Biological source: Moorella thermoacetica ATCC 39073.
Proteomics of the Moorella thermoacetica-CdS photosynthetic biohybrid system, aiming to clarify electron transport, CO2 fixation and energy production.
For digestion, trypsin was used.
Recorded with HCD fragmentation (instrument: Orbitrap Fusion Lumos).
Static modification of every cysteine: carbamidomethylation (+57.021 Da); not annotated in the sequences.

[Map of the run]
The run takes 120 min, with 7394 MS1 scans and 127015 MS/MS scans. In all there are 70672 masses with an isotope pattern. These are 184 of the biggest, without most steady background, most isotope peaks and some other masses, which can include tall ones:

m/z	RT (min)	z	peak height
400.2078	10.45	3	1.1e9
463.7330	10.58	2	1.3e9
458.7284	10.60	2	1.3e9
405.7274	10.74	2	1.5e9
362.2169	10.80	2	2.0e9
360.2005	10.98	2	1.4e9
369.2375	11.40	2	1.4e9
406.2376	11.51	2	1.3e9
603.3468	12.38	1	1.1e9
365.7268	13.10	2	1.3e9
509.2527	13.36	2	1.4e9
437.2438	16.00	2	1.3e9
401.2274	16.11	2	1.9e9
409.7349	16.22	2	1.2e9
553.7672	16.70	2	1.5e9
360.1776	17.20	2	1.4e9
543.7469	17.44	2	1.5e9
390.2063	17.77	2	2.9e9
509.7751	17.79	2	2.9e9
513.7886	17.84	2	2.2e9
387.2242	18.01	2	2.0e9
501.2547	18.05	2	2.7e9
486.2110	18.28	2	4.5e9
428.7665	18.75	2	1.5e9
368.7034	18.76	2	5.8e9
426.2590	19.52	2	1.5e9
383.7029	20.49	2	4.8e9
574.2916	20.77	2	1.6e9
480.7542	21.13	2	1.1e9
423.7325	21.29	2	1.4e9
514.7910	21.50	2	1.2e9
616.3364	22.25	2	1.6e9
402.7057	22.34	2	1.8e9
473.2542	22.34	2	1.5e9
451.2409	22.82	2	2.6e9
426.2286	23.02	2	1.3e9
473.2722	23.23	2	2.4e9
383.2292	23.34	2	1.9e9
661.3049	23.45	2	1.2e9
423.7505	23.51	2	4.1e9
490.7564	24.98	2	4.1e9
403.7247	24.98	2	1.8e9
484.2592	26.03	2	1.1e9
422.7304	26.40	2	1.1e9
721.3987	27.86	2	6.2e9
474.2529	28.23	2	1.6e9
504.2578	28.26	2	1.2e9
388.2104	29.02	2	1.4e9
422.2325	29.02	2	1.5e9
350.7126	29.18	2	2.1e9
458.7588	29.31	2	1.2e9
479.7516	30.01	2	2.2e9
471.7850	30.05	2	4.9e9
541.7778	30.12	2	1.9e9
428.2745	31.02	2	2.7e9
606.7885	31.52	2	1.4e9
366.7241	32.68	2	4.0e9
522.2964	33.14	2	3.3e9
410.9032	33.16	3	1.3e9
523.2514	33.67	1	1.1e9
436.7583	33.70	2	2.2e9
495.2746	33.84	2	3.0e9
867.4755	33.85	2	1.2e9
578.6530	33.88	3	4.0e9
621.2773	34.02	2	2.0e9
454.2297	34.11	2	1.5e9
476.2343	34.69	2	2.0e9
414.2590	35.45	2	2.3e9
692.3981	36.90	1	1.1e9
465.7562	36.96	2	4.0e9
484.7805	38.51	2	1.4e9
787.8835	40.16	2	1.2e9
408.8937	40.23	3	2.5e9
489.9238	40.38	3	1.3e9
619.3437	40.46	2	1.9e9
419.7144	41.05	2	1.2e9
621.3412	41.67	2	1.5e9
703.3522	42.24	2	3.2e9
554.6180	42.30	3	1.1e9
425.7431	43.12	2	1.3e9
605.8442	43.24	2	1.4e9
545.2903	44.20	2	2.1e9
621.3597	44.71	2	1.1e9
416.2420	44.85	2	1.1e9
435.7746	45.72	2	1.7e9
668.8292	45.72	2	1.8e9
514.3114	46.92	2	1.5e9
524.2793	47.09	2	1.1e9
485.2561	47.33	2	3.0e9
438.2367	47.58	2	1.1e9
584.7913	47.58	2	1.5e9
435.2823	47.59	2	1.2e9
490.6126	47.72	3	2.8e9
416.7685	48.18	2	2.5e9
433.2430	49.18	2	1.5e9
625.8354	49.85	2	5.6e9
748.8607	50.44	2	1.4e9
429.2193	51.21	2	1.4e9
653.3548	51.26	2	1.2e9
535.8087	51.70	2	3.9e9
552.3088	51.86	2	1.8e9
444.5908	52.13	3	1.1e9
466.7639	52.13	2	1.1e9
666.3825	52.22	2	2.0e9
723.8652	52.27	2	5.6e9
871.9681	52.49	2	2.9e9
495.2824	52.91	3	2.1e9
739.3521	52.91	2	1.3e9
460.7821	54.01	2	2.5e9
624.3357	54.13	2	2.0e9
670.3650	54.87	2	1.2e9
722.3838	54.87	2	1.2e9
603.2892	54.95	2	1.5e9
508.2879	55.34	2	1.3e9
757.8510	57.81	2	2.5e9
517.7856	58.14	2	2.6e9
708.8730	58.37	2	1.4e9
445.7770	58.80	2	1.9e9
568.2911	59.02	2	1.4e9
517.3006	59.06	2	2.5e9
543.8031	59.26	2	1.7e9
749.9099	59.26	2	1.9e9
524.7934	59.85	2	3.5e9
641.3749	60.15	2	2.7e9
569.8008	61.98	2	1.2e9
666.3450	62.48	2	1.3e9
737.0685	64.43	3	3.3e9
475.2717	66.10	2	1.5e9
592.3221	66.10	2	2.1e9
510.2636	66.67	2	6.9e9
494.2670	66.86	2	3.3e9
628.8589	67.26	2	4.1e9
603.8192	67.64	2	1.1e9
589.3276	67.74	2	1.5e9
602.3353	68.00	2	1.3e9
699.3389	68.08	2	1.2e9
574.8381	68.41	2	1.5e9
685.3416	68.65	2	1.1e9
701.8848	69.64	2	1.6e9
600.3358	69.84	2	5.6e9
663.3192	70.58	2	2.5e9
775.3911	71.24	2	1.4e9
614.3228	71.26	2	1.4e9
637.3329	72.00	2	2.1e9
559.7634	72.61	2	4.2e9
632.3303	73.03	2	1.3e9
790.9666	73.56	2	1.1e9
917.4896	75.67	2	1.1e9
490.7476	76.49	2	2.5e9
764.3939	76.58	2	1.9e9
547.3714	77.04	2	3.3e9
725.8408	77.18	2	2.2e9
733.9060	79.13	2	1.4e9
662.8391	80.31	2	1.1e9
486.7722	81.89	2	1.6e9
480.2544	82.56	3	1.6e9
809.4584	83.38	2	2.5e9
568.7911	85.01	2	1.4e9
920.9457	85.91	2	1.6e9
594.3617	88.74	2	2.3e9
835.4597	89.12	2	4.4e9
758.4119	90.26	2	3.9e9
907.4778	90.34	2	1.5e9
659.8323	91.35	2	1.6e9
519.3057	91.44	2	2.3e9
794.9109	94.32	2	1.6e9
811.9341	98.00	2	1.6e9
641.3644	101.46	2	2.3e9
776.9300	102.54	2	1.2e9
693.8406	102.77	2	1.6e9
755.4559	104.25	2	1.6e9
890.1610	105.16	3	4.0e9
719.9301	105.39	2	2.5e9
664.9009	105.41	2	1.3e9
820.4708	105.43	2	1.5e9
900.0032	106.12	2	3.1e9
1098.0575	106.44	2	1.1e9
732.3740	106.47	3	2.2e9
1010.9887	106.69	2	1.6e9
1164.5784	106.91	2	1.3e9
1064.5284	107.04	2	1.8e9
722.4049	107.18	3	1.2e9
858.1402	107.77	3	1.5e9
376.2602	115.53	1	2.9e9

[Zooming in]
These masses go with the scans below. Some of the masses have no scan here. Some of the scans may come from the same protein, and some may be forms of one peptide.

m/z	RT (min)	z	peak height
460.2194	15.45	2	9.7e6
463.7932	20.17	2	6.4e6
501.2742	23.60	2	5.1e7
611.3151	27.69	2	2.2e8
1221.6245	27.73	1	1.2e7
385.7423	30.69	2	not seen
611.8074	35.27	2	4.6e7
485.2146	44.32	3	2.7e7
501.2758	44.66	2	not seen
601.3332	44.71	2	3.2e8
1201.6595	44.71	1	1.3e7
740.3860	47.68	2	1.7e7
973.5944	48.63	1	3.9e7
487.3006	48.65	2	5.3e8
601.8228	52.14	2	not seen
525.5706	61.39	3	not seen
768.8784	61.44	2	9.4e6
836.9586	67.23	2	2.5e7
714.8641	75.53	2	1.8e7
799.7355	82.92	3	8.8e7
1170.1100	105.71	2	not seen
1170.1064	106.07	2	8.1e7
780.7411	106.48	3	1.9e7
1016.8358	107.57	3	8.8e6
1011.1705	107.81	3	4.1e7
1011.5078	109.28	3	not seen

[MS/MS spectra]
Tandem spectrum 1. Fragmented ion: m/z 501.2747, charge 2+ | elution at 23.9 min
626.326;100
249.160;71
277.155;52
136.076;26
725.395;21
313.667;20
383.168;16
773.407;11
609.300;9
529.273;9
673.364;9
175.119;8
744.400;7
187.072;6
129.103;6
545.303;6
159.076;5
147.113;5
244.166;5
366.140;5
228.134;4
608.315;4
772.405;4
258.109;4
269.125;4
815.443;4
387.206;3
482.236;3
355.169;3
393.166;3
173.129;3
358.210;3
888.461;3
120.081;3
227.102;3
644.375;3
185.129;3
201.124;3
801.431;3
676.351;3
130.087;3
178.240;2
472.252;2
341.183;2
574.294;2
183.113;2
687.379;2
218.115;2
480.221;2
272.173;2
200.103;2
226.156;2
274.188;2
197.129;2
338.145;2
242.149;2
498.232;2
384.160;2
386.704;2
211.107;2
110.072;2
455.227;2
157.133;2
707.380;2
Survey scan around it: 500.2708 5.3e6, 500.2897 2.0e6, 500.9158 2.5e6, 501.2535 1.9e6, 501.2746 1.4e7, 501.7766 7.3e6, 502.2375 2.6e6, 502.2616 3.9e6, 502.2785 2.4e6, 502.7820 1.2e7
Possible sequences:
1. LYVPGNNPK (99%)
Annotated peaks: y1-H2O+ (129.103); y1-NH3+ (130.087); immonium Y (136.076); y1+ (147.113); VP internal (197.129); y2-H2O+ (226.156); y2+ (244.166); a2+ (249.160); PGN internal (269.125); b2+ (277.155); y6++ (313.667); y3-NH3+ (341.183); y3+ (358.210); PGNN internal (383.168); y4-NH3+ (455.227); y4+ (472.252); PGNNP internal (480.221); y5+ (529.273); y6-NH3+ (609.300); y6+ (626.326); y7+ (725.395); y8+ (888.461)

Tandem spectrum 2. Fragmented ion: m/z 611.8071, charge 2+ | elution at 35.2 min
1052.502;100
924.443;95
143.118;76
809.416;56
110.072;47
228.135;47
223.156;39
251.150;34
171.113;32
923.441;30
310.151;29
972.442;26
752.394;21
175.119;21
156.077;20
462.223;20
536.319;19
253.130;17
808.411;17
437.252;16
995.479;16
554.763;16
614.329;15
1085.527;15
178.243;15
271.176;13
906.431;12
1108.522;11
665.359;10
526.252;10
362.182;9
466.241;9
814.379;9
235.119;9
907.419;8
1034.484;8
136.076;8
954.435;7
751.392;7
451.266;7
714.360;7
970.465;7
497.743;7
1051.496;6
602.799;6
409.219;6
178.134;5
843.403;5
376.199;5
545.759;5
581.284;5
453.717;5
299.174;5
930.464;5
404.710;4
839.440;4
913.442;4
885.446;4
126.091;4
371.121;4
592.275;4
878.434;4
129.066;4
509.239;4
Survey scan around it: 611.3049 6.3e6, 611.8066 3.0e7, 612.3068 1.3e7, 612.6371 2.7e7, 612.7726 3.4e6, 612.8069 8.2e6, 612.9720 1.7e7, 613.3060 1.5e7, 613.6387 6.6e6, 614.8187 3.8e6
Possible sequences:
1. AVGAN[Deamidated]GSEVYVR (99%)
Annotated peaks: GA internal (129.066); immonium Y (136.076); a2+ (143.118); b2+ (171.113); y1+ (175.119); b3+ (228.135); a4+ (271.176); b4+ (299.174); y3+ (437.252); y8-H2O++ (453.717); y4+ (536.319); parent-H2O++ (602.799); y5+ (665.359); y6+ (752.394); y7+ (809.416); y8-H2O+ (906.431); y8-NH3+ (907.419); y8+ (924.443); y9+ (995.479); y10-H2O+ (1034.484); y10+ (1052.502)

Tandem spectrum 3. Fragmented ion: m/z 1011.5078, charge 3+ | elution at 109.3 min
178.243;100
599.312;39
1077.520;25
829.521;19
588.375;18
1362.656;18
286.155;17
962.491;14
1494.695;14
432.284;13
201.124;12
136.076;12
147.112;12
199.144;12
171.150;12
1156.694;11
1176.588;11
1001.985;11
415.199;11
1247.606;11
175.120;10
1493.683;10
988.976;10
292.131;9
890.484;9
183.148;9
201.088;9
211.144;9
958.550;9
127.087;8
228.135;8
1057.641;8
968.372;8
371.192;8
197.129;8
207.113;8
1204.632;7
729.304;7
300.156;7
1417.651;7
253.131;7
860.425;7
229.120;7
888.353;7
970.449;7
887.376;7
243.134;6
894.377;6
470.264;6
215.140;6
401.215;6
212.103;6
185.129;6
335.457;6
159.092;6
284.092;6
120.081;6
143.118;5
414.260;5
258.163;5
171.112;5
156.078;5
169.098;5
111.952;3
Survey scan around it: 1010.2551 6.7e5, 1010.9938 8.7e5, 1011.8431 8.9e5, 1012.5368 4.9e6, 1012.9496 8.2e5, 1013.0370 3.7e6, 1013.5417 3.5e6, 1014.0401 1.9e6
Possible sequences:
1. INNWETEMTNDDLEAVVVEGLAGVTLAK via the M+1 peak (85%)
Annotated peaks: y1+ (147.112); immonium W (159.092); y2-NH3+ (201.124); b2+ (228.135); y4+ (432.284); y6+ (588.375); y9+ (829.521); b7+ (887.376); y10+ (958.550); y11+ (1057.641); y12+ (1156.694)

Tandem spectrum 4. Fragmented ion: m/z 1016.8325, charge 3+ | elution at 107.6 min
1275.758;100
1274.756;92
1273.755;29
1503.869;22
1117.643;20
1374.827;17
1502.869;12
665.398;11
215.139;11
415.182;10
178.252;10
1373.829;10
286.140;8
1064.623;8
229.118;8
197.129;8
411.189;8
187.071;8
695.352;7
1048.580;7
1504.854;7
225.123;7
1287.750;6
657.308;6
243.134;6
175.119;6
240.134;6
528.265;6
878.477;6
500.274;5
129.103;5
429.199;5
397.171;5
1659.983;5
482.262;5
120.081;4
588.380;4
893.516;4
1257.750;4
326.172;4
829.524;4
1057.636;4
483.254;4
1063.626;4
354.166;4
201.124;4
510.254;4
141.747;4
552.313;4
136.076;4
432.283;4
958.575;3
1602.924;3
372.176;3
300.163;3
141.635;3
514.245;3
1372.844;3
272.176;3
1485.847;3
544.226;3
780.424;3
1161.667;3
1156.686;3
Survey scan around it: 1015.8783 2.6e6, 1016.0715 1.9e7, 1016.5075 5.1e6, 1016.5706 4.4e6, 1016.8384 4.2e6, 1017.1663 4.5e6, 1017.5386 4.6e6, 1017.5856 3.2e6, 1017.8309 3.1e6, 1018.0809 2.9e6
Possible sequences:
1. INNWETEM[Oxidation]TNDDLEAVVVEGLAGVTLAK via the M+1 peak (50%)
2. INNWETEM[Oxidation]TN[Deamidated]DDLEAVVVEGLAGVTLAK (40%)
The 1 Da shift has two readings: isotope or deamidation.
Annotated peaks (first sequence): y1-H2O+ (129.103); y2-NH3+ (201.124); y4+ (432.283); b4-H2O+ (510.254); b4+ (528.265); y6+ (588.380); b5+ (657.308); y9+ (829.524); y10+ (958.575); y11+ (1057.636); y12+ (1156.686)

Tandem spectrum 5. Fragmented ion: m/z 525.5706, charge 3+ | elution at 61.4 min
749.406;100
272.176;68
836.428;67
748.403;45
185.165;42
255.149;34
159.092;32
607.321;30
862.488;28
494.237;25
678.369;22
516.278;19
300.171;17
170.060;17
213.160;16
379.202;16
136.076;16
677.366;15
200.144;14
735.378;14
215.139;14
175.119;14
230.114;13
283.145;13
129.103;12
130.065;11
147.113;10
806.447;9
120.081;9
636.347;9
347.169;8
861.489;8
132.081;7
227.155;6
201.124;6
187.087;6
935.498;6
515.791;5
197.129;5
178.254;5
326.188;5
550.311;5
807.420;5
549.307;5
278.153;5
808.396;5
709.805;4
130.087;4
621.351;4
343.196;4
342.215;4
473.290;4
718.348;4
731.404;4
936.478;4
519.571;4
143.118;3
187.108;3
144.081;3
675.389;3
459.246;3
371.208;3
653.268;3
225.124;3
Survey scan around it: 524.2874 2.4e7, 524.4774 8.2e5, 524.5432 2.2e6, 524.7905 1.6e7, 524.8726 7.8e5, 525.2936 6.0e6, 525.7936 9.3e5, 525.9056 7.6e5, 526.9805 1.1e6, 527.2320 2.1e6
Possible sequences: unassigned

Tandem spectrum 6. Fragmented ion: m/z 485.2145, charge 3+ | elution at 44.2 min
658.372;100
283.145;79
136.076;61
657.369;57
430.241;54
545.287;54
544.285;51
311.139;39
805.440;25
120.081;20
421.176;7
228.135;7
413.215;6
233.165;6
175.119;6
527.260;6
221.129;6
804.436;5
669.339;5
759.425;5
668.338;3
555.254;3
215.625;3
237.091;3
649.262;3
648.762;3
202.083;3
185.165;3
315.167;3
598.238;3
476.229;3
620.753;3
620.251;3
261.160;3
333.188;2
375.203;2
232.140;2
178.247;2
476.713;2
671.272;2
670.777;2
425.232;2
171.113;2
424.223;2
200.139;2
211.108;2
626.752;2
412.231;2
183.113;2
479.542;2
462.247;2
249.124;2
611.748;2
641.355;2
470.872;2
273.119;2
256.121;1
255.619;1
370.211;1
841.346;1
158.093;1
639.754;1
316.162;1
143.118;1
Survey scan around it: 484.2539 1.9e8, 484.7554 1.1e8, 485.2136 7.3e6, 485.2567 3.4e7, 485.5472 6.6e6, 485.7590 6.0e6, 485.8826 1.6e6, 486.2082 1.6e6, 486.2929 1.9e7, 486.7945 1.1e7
Possible sequences: unidentified

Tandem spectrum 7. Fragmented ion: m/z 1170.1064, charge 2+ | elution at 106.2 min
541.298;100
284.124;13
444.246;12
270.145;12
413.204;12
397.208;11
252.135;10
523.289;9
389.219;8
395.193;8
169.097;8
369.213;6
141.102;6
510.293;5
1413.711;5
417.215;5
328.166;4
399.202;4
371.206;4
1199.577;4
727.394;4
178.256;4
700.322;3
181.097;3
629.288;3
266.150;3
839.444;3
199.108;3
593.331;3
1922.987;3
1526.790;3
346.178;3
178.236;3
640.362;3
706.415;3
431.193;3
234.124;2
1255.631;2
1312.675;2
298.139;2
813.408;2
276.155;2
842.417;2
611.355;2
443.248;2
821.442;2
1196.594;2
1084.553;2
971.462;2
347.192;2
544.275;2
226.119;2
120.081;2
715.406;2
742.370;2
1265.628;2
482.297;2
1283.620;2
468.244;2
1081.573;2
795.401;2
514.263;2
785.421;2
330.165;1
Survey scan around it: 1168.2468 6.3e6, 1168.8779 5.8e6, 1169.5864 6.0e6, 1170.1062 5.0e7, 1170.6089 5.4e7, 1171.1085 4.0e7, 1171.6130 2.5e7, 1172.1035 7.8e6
Possible sequences:
1. APTFPADIITLDLEDSVPPAEK (99%)
Annotated peaks: immonium F (120.081); a2+ (141.102); b2+ (169.097); PT-H2O internal (181.097); PT internal (199.108); b3-H2O+ (252.135); PPA internal (266.150); b3+ (270.145); y2+ (276.155); PAD internal (284.124); PAE internal (298.139); PTF-H2O internal (328.166); y3-NH3+ (330.165); PTF internal (346.178); y3+ (347.192); a4+ (389.219); PPAE internal (395.193); PADI internal (397.208); b4-H2O+ (399.202); b4+ (417.215); FPAD internal (431.193); DIIT internal (443.248); y4+ (444.246); PADII internal (510.293); b5+ (514.263); y5-H2O+ (523.289); y5+ (541.298); PTFPAD internal (629.288); y6+ (640.362); b7+ (700.322); y7+ (727.394); a8+ (785.421); b8-H2O+ (795.401); b8+ (813.408); y8+ (842.417); y9+ (971.462); y10+ (1084.553); y11+ (1199.577); y12+ (1312.675); y13+ (1413.711); y14+ (1526.790); y18+ (1922.987)

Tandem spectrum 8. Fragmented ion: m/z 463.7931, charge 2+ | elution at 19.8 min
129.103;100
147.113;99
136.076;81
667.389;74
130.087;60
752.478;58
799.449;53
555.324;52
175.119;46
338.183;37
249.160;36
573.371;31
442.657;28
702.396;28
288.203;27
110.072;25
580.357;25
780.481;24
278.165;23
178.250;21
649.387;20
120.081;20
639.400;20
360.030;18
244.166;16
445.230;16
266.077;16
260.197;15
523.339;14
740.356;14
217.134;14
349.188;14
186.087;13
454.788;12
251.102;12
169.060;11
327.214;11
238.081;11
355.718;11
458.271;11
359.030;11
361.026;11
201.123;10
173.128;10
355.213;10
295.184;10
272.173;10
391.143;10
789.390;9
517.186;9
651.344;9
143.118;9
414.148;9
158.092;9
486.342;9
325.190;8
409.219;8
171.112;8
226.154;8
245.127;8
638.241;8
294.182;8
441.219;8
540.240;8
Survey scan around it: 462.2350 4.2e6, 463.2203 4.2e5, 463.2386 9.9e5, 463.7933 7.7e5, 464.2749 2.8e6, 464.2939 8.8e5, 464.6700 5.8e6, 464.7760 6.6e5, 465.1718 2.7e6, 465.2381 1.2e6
Possible sequences:
1. RGLPVGSIK (99%)
Annotated peaks: y1-H2O+ (129.103); y1-NH3+ (130.087); y1+ (147.113); y2+ (260.197); b7-H2O++ (325.190); b3+ (327.214); parent-H2O++ (454.788); b5+ (523.339); b6+ (580.357); b7+ (667.389)

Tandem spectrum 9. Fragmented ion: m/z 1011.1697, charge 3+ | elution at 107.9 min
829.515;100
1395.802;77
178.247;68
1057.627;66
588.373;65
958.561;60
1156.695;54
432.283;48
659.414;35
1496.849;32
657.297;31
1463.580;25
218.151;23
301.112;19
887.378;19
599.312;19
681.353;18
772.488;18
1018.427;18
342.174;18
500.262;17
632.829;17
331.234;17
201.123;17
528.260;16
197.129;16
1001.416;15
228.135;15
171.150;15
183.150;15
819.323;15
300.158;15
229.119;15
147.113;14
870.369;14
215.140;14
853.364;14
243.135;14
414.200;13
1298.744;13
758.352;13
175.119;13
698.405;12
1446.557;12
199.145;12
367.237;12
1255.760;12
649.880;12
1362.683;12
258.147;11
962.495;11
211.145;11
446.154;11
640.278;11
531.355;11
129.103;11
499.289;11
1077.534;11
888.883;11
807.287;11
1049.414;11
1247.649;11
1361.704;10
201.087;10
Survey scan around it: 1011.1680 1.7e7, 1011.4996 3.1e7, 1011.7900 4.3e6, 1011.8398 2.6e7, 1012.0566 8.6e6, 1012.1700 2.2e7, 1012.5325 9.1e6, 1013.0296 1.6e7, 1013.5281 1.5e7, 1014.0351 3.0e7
Possible sequences:
1. INNWETEMTNDDLEAVVVEGLAGVTLAK (99%)
Annotated peaks: y1-H2O+ (129.103); y1+ (147.113); VV-CO internal (171.150); TL-H2O internal (197.129); VV internal (199.145); EA internal (201.087); y2-NH3+ (201.123); TL internal (215.140); y2+ (218.151); b2+ (228.135); DL internal (229.119); LE internal (243.135); GVT internal (258.147); EAV internal (300.158); y3+ (331.234); b3+ (342.174); y4+ (432.283); TNDD internal (446.154); a4+ (500.262); b4+ (528.260); y5+ (531.355); y6+ (588.373); b5-NH3+ (640.278); b5+ (657.297); y7+ (659.414); b6+ (758.352); y8+ (772.488); y9+ (829.515); b7-NH3+ (870.369); b7+ (887.378); y10+ (958.561); b8-NH3+ (1001.416); b8+ (1018.427); y11+ (1057.627); y12+ (1156.695); y13+ (1255.760); b12-NH3+ (1446.557); b12+ (1463.580)

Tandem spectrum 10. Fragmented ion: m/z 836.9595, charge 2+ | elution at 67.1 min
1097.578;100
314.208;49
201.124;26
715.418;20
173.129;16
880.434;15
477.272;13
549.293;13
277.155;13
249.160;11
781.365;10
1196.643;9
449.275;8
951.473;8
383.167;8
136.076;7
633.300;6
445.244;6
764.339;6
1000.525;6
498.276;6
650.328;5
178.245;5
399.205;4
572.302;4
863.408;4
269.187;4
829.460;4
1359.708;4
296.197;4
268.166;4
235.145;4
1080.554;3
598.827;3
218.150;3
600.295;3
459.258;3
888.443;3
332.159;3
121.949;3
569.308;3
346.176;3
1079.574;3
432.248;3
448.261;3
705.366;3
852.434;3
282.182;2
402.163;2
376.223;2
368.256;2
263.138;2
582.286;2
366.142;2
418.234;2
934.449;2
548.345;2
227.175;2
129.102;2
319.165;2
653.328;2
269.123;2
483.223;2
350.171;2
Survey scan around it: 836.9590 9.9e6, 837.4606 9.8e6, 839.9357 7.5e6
Possible sequences:
1. SILYVPGNNPK[Acetyl]MVAK (90%)
Annotated peaks: y1-H2O+ (129.102); immonium Y (136.076); a2+ (173.129); b2+ (201.124); y2+ (218.150); IL internal (227.175); YV-CO internal (235.145); LY-CO internal (249.160); YV internal (263.138); PK[Acetyl] internal (268.166); PGN internal (269.123); LY internal (277.155); b3-H2O+ (296.197); b3+ (314.208); LYV internal (376.223); PGNN internal (383.167); PK[Acetyl]M internal (399.205); y4+ (448.261); a4+ (449.275); b4-H2O+ (459.258); b4+ (477.272); PK[Acetyl]MV internal (498.276); y10++ (549.293); PK[Acetyl]MVA internal (569.308); y11++ (598.827); PGNNPK[Acetyl] internal (650.328); y6+ (715.418); y7+ (829.460); y9+ (1000.525); y10-NH3+ (1080.554); y10+ (1097.578); y11+ (1196.643); y12+ (1359.708)

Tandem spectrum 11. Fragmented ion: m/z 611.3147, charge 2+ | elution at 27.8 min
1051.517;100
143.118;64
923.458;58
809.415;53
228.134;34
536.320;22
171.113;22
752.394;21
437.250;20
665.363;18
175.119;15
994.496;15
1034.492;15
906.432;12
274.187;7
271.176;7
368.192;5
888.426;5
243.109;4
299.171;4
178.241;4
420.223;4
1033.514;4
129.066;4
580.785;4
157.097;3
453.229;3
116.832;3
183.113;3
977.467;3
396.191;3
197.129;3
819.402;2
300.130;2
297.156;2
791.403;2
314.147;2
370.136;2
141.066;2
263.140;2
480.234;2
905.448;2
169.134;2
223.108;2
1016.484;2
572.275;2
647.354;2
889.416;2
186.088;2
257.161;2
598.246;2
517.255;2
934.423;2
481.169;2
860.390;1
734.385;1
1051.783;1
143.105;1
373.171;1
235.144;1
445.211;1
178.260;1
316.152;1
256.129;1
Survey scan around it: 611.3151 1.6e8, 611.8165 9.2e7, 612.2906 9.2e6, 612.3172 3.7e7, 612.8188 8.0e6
Compared with scan 2, the neutral mass is about 0.98 Da lighter. Recurring here: scan 2's b3+, b4+, y1+, y3+, y4+, y5+, y6+ and y7+. Moved by the same mass: scan 2's y8+ to 923.458, y9+ to 994.496, y10+ to 1051.517.
Possible sequences:
1. AVGANGSEVYVR (99%)
Annotated peaks: GA internal (129.066); a2+ (143.118); VG internal (157.097); b2+ (171.113); y1+ (175.119); AN internal (186.088); b3+ (228.134); VY-CO internal (235.144); GAN internal (243.109); y2-NH3+ (257.161); VY internal (263.140); a4+ (271.176); y2+ (274.187); b4+ (299.171); GANG internal (300.130); SEV internal (316.152); GSEV internal (373.171); b5-NH3+ (396.191); y3-NH3+ (420.223); y3+ (437.250); y8-H2O++ (453.229); y10-H2O++ (517.255); y4+ (536.320); y5-H2O+ (647.354); y5+ (665.363); y6-H2O+ (734.385); y6+ (752.394); y7-H2O+ (791.403); y7+ (809.415); y8-H2O+ (905.448); y8-NH3+ (906.432); y8+ (923.458); y9-NH3+ (977.467); y9+ (994.496); y10-H2O+ (1033.514); y10-NH3+ (1034.492); y10+ (1051.517)

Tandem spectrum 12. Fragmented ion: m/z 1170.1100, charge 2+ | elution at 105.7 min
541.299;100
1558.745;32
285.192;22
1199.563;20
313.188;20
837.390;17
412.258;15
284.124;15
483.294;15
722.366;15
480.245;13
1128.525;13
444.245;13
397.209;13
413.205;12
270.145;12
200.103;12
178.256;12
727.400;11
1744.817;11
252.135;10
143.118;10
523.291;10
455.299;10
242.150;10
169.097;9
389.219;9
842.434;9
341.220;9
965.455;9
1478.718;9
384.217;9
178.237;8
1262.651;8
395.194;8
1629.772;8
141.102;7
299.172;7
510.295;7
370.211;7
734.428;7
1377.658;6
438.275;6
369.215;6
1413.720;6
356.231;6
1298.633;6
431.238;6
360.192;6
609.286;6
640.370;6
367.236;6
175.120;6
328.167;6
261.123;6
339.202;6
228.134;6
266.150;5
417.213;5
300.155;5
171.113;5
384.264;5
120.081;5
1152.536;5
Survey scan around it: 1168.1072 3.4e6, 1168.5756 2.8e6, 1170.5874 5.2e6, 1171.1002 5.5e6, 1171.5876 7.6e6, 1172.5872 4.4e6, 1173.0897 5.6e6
Same precursor as scan 7. The peaks in common include that scan's b3+, b4+, y4+, y5+, y6+, y7+, y8+ and y13+.
Possible sequences:
1. APTFPADIITLDLEDSVPPAEK (90%)
Annotated peaks: immonium F (120.081); a2+ (141.102); b2+ (169.097); a3+ (242.150); b3-H2O+ (252.135); PPA internal (266.150); b3+ (270.145); PAD internal (284.124); ADI internal (300.155); a4+ (389.219); PPAE internal (395.194); PADI internal (397.209); b4+ (417.213); y4+ (444.245); PADII internal (510.295); y5-H2O+ (523.291); y5+ (541.299); y6+ (640.370); y7+ (727.400); y8+ (842.434); y13+ (1413.720)
Likely co-fragmented peptide: AAGIVAIDAPYVAYQDLEGFEK, charge 2, m/z 1170.59; its peaks: b3+ (200.103); b4+ (313.188); b5+ (412.258); y4+ (480.245); b6+ (483.294); y5+ (609.286); y8+ (965.455); y9+ (1128.525); y10+ (1199.563); y11+ (1298.633); y13+ (1558.745); y14+ (1629.772); y15+ (1744.817)

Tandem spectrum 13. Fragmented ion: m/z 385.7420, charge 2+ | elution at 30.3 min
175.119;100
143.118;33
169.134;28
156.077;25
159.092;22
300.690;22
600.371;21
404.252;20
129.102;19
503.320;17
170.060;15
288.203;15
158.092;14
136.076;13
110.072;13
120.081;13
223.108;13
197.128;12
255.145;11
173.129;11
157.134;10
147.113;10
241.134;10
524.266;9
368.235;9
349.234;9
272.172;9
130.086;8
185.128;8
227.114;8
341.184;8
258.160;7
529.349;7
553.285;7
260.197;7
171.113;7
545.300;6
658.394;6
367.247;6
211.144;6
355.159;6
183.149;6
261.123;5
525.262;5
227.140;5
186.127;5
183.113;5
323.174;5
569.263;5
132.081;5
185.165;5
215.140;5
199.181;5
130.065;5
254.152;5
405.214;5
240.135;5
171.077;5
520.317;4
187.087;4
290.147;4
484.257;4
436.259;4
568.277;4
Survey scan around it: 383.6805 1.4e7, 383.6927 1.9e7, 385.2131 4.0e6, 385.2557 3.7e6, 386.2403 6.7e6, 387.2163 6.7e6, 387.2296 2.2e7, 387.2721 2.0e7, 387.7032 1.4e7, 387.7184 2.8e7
Relative to scan 8, the neutral mass is about 156.10 Da lighter. Shared peaks include that scan's y1+ and y2+. Moved by the same mass: that scan's b3+ to 171.113 (b2+ here).
Possible sequences:
1. GLPVGSIK (99%)
Annotated peaks: y1-H2O+ (129.102); y1-NH3+ (130.086); a2+ (143.118); y1+ (147.113); b2+ (171.113); PVG internal (254.152); y2+ (260.197); y6++ (300.690); PVGS internal (341.184); y4+ (404.252); y5+ (503.320); y6+ (600.371)

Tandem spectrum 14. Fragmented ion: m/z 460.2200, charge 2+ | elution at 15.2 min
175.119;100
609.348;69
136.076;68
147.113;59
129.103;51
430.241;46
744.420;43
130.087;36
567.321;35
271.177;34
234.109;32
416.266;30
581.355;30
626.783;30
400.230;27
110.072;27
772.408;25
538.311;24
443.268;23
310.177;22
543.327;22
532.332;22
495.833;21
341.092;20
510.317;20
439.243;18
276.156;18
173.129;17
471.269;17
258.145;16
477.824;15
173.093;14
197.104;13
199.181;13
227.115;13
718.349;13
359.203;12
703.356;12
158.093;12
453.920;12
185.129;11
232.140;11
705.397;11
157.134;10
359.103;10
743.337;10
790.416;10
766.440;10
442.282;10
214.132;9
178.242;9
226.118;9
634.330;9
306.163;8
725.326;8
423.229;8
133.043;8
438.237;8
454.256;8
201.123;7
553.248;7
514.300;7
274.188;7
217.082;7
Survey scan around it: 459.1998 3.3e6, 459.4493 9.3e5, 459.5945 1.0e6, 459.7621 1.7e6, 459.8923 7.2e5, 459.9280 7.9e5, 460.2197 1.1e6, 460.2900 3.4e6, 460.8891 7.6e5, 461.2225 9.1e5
Possible sequences:
1. ESCIASPR (99%)
Annotated peaks: immonium C(cam) (133.043); y1-NH3+ (158.093); y1+ (175.119); b2+ (217.082); b3-H2O+ (359.103); y3+ (359.203); y4+ (430.241); y5+ (543.327); y6+ (703.356)

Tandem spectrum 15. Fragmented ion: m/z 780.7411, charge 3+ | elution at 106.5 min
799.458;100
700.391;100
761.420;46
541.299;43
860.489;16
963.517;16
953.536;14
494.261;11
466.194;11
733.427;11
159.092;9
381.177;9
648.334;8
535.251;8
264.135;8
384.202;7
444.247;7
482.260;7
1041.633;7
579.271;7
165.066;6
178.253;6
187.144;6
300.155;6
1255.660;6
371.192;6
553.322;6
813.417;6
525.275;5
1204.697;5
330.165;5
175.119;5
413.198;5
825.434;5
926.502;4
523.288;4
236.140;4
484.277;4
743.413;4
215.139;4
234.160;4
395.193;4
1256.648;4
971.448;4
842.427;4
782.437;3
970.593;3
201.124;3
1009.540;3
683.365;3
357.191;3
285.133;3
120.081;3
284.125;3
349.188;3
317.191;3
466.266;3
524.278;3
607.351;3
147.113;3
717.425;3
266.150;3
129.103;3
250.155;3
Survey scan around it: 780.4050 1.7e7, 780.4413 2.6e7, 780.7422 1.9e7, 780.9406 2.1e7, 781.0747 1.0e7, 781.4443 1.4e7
Possible sequences:
1. APTFPADIITLDLEDSVPPAEK via the M+1 peak (90%)
Annotated peaks: immonium F (120.081); y1-H2O+ (129.103); y1+ (147.113); y3-NH3+ (330.165); y4+ (444.247); y5-H2O+ (523.288); y5-NH3+ (524.278); y5+ (541.299); b8+ (813.417); y8+ (842.427); b9+ (926.502); b10-H2O+ (1009.540); b12+ (1255.660)

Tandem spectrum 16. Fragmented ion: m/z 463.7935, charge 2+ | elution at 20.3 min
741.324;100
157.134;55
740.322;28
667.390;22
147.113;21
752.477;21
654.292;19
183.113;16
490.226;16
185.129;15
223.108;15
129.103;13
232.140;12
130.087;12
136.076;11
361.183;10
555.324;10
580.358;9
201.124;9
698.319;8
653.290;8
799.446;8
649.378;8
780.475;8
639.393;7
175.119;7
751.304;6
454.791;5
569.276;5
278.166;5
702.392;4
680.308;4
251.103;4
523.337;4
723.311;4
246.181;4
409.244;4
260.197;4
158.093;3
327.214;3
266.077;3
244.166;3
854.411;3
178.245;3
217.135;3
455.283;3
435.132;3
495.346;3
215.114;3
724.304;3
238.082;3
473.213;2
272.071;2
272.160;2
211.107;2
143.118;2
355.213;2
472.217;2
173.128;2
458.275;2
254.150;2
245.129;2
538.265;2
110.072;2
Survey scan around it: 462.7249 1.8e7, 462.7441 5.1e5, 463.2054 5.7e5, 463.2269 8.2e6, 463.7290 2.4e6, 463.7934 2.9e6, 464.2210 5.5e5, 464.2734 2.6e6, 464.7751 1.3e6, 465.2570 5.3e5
Same precursor as scan 8 and at about the same time. The peaks in common include that scan's b3+, b5+, b6+, b7+, y1+ and y2+.
Possible sequences:
1. RGLPVGSIK (99%)
Annotated peaks: y1-H2O+ (129.103); y1-NH3+ (130.087); y1+ (147.113); PVG internal (254.150); y2+ (260.197); b3+ (327.214); parent-H2O++ (454.791); parent-NH3++ (455.283); b5+ (523.337); b6+ (580.358); a7+ (639.393); b7-H2O+ (649.378); b7+ (667.390); a8+ (752.477); b8+ (780.475)
Likely co-fragmented peptide: ALSYEEGR, charge 2, m/z 462.72; its peaks: y1+ (175.119); b2+ (185.129); y2+ (232.140); b3+ (272.160); y3+ (361.183); y4+ (490.226); y5+ (653.290); y6+ (740.322)

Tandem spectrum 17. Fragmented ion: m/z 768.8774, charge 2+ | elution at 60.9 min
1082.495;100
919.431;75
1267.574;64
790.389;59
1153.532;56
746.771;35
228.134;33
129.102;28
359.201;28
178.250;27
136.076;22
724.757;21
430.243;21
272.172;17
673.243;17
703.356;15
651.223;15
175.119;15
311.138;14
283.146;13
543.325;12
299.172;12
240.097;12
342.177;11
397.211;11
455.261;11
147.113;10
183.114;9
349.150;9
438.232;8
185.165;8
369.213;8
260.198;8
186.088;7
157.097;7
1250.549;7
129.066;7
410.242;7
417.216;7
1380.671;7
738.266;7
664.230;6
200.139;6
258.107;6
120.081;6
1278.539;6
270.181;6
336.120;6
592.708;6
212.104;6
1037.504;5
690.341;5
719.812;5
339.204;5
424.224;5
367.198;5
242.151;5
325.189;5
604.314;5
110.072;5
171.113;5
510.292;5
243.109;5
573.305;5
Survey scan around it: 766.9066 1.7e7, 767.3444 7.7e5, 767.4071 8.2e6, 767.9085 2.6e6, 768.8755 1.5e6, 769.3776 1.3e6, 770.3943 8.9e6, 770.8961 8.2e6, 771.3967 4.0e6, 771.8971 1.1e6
Against scan 14, the neutral mass is about 617.31 Da heavier. Recurring here: scan 14's y1+, y3+, y4+, y5+ and y6+.
Possible sequences:
1. GVINAYESCIASPR (99%)
Annotated peaks: a2+ (129.102); immonium Y (136.076); b2+ (157.097); y1+ (175.119); NA internal (186.088); IN-CO internal (200.139); IN internal (228.134); b3+ (270.181); y2+ (272.172); INA internal (299.172); y3-NH3+ (342.177); NAY internal (349.150); y3+ (359.201); b4-NH3+ (367.198); IASP internal (369.213); y4+ (430.243); b5-NH3+ (438.232); b5+ (455.261); y5+ (543.325); y6+ (703.356); y7+ (790.389); y8+ (919.431); y9+ (1082.495); y10+ (1153.532); y11-NH3+ (1250.549); y11+ (1267.574); y12+ (1380.671)

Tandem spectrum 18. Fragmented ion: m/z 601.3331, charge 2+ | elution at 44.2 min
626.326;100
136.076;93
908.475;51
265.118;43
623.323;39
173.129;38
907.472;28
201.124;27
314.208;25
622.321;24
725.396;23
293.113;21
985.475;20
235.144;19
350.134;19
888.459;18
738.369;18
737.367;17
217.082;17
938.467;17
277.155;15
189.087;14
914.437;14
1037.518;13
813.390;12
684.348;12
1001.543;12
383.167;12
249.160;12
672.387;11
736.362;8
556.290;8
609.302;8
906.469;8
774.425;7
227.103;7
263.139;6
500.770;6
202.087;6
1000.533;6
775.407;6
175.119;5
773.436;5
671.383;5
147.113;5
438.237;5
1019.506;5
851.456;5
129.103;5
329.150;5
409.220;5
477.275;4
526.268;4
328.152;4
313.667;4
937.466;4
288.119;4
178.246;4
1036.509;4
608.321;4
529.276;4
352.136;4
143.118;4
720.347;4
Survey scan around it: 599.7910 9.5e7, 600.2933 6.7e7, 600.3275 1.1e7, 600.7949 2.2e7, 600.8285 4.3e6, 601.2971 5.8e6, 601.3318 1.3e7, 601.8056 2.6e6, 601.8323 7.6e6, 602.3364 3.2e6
Compared with scan 1, this peptide measures about 200.12 Da heavier. The peaks in common include that scan's y1+, y5+, y6+, y6++, y7+ and y8+. Moved by the same mass: scan 1's b2+ to 477.275 (b4+ here).
Possible sequences:
1. SILYVPGNNPK (99%)
Annotated peaks: y1-H2O+ (129.103); immonium Y (136.076); y1+ (147.113); a2+ (173.129); b2+ (201.124); y6++ (313.667); b3+ (314.208); PGNN internal (383.167); b4+ (477.275); y5+ (529.276); y6-NH3+ (609.302); y6+ (626.326); y7+ (725.396); y8+ (888.459); y9+ (1001.543)
Likely co-fragmented peptide: YEGLNPSGSFK, charge 2, m/z 599.79; its peaks: b2+ (293.113); b3+ (350.134); y4+ (438.237); y6+ (622.321); y7+ (736.362); y9+ (906.469)

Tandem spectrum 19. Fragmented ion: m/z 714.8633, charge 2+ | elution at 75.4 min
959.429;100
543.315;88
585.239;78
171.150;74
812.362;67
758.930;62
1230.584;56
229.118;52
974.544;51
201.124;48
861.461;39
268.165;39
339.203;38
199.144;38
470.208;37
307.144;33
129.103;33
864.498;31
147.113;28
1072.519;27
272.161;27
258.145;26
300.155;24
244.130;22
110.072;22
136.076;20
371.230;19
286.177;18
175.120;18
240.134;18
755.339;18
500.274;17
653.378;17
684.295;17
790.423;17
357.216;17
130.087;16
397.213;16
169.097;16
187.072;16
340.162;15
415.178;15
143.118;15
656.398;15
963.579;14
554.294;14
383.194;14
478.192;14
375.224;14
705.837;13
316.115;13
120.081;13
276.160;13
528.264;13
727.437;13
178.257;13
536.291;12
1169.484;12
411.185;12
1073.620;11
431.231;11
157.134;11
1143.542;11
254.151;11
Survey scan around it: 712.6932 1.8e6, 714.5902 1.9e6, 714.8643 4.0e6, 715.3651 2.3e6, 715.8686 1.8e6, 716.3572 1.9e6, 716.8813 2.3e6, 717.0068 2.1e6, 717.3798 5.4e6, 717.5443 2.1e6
Possible sequences:
1. VVSAIFGAVDYCK (99%)
Annotated peaks: immonium F (120.081); y1-H2O+ (129.103); y1-NH3+ (130.087); immonium Y (136.076); y1+ (147.113); a2+ (171.150); b2+ (199.144); VSA-H2O internal (240.134); SAI-H2O internal (254.151); VSA internal (258.145); b3-H2O+ (268.165); SAI internal (272.161); b3+ (286.177); y2+ (307.144); b4-H2O+ (339.203); b4+ (357.216); VSAI internal (371.230); y3+ (470.208); y4+ (585.239); y6+ (755.339); y7+ (812.362); y8+ (959.429); y9+ (1072.519); y10+ (1143.542); y11+ (1230.584)

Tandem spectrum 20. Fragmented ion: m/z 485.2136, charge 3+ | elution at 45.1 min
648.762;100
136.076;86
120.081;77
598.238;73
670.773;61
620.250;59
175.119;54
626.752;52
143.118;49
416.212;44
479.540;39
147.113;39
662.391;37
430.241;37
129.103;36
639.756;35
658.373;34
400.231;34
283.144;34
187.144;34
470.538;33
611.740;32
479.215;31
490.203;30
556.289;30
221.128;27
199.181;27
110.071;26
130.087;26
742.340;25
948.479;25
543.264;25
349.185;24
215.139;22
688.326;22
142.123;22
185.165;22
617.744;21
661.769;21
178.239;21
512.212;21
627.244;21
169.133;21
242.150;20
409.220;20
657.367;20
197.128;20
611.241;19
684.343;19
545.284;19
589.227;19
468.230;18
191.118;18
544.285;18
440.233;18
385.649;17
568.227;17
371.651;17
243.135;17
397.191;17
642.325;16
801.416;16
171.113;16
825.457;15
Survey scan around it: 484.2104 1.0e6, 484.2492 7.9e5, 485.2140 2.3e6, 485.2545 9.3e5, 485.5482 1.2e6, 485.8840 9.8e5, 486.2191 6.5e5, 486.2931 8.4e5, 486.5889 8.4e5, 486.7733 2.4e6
Possible sequences:
1. LTSEATEQFYAR plus a calcium ion in place of two protons (+37.947 Da), site not determined (90%)
Annotated peaks: immonium F (120.081); immonium Y (136.076); y1+ (175.119); a2+ (187.144); b2-H2O+ (197.128); b2+ (215.139); y3+ (409.220); parent-H2O+++ (479.215); parent-NH3+++ (479.540); y8++ (512.212); y4+ (556.289); y9-NH3++ (568.227); y10-H2O++ (611.241); y10-NH3++ (611.740); y10++ (620.250); y11-H2O++ (661.769); y11++ (670.773); y5+ (684.343)

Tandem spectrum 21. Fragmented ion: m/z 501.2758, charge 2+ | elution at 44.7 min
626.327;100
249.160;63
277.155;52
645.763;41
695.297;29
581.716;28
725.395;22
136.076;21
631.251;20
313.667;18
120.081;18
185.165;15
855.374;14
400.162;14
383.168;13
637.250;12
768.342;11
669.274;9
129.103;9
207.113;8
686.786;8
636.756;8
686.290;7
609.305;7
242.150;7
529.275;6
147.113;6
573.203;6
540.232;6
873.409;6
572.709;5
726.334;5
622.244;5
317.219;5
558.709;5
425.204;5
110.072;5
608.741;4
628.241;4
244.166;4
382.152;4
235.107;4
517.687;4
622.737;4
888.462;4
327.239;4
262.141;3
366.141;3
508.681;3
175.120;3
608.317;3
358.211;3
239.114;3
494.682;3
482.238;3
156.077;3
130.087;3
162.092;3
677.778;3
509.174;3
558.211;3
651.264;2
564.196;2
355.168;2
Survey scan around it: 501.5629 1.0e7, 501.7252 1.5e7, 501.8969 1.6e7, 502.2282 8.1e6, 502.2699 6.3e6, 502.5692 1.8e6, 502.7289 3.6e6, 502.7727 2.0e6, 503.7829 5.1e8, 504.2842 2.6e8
Same precursor as scan 1, but 21 min later. Shared peaks include scan 1's y1+, y2+, y3+, y5+, y6+, y6++, y7+ and y8+.
Possible sequences:
1. LYVPGNNPK (99%)
Annotated peaks: y1-H2O+ (129.103); y1-NH3+ (130.087); immonium Y (136.076); y1+ (147.113); y2+ (244.166); a2+ (249.160); b2+ (277.155); y6++ (313.667); y3+ (358.211); PGNN internal (383.168); y5+ (529.275); y6-NH3+ (609.305); y6+ (626.327); y7+ (725.395); y8+ (888.462)

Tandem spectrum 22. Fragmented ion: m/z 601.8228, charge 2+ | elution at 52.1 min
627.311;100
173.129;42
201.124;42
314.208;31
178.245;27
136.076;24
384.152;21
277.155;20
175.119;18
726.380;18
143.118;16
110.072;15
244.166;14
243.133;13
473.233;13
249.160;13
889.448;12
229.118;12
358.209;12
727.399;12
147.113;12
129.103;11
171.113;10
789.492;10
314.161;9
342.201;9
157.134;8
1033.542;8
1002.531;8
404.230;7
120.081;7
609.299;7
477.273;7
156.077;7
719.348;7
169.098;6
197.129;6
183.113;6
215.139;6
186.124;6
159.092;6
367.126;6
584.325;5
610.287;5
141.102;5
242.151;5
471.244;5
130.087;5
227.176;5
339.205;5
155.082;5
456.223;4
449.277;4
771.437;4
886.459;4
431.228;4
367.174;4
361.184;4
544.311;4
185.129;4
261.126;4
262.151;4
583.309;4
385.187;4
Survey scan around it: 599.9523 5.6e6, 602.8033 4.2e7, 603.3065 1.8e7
Against scan 18, the neutral mass is about 0.98 Da heavier. Shared peaks include scan 18's b2+, b3+, b4+ and y1+. Moved by the same mass, divided by the ion's charge: that scan's y6+ to 627.311, y6++ to 314.161, y7+ to 726.380, y8+ to 889.448, y9+ to 1002.531.
Possible sequences:
1. SILYVPGN[Deamidated]NPK (95%)
Annotated peaks: y1-H2O+ (129.103); y1-NH3+ (130.087); immonium Y (136.076); y1+ (147.113); PG internal (155.082); a2+ (173.129); b2-H2O+ (183.113); VP internal (197.129); b2+ (201.124); IL internal (227.176); y2+ (244.166); LY-CO internal (249.160); LY internal (277.155); y6++ (314.161); b3+ (314.208); y3+ (358.209); PGN[Deamidated]N internal (384.152); a4+ (449.277); y4+ (473.233); b4+ (477.273); y6-NH3+ (610.287); y6+ (627.311); y7+ (726.380); y8+ (889.448); y9+ (1002.531)

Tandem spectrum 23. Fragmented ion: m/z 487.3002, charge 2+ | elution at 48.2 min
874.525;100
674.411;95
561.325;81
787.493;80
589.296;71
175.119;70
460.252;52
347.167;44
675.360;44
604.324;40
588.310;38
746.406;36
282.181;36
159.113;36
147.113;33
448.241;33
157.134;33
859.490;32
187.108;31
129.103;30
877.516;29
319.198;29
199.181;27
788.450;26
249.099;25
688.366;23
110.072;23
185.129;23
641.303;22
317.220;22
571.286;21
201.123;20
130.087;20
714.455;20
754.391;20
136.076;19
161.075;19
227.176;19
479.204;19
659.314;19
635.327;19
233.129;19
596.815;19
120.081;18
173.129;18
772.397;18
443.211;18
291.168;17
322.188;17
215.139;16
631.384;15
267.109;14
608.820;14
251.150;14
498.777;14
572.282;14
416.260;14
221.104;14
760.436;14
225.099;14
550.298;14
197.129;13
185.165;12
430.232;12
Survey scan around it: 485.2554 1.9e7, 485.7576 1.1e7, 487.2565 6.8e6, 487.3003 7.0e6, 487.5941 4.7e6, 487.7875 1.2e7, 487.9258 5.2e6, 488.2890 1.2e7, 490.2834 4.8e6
Possible sequences:
1. VSLLIETAK (99%)
Annotated peaks: y1-H2O+ (129.103); y1-NH3+ (130.087); y1+ (147.113); a2+ (159.113); b2+ (187.108); y2-NH3+ (201.123); b3-H2O+ (282.181); y3+ (319.198); y4-H2O+ (430.232); y4+ (448.241); y5+ (561.325); y6+ (674.411); y7+ (787.493); y8+ (874.525)
Likely co-fragmented peptide: IAHSYSLVELGDR, charge 3, m/z 487.26; its peaks: y1+ (175.119); b2+ (185.129); b3+ (322.188); y3+ (347.167); y4+ (460.252); b5+ (572.282); y5+ (589.296); b6+ (659.314); y6+ (688.366); b7+ (772.397)

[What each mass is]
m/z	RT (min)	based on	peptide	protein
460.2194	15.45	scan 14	ESCIASPR	Citrate lyase (Q2RLF5)
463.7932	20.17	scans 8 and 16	RGLPVGSIK	Citrate lyase (Q2RLF5)
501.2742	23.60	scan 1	LYVPGNNPK	Citrate lyase (Q2RLF5)
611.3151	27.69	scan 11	AVGANGSEVYVR	Citrate lyase (Q2RLF5)
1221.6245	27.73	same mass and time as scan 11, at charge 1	AVGANGSEVYVR	Citrate lyase (Q2RLF5)
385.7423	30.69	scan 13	GLPVGSIK	Citrate lyase (Q2RLF5)
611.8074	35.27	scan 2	AVGAN[Deamidated]GSEVYVR	Citrate lyase (Q2RLF5)
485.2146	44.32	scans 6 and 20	LTSEATEQFYAR with a calcium ion in place of two protons (+37.947 Da) (unlocalised)	Citrate lyase (Q2RLF5)
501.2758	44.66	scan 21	LYVPGNNPK	Citrate lyase (Q2RLF5)
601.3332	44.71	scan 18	SILYVPGNNPK	Citrate lyase (Q2RLF5)
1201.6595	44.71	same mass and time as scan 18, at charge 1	SILYVPGNNPK	Citrate lyase (Q2RLF5)
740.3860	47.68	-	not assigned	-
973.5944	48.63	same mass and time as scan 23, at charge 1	VSLLIETAK	Citrate lyase (Q2RLF5)
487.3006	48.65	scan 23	VSLLIETAK	Citrate lyase (Q2RLF5)
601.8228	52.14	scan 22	SILYVPGN[Deamidated]NPK	Citrate lyase (Q2RLF5)
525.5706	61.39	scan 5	not assigned	-
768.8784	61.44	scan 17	GVINAYESCIASPR	Citrate lyase (Q2RLF5)
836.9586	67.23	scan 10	SILYVPGNNPK[Acetyl]MVAK	Citrate lyase (Q2RLF5)
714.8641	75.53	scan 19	VVSAIFGAVDYCK	Citrate lyase (Q2RLF5)
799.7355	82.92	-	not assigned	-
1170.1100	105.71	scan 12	APTFPADIITLDLEDSVPPAEK	Citrate lyase (Q2RLF5)
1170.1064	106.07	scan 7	APTFPADIITLDLEDSVPPAEK	Citrate lyase (Q2RLF5)
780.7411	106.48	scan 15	APTFPADIITLDLEDSVPPAEK via the M+1 peak	Citrate lyase (Q2RLF5)
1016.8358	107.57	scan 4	INNWETEM[Oxidation]TNDDLEAVVVEGLAGVTLAK via the M+1 peak (uncertain)	Citrate lyase (Q2RLF5)
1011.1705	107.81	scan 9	INNWETEMTNDDLEAVVVEGLAGVTLAK	Citrate lyase (Q2RLF5)
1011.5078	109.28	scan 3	INNWETEMTNDDLEAVVVEGLAGVTLAK via the M+1 peak	Citrate lyase (Q2RLF5)

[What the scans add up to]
- Scans 1, 2, 3, 4, 7, 8, 9, 10, 11, 12, 13, 14, 15, 16, 17, 18, 19, 20, 21, 22 and 23: 13 peptides of Citrate lyase (Moth_0400, Q2RLF5). These scans cover residues 6-42, 55-94, 115-159 and 165-176 of its 298 residues.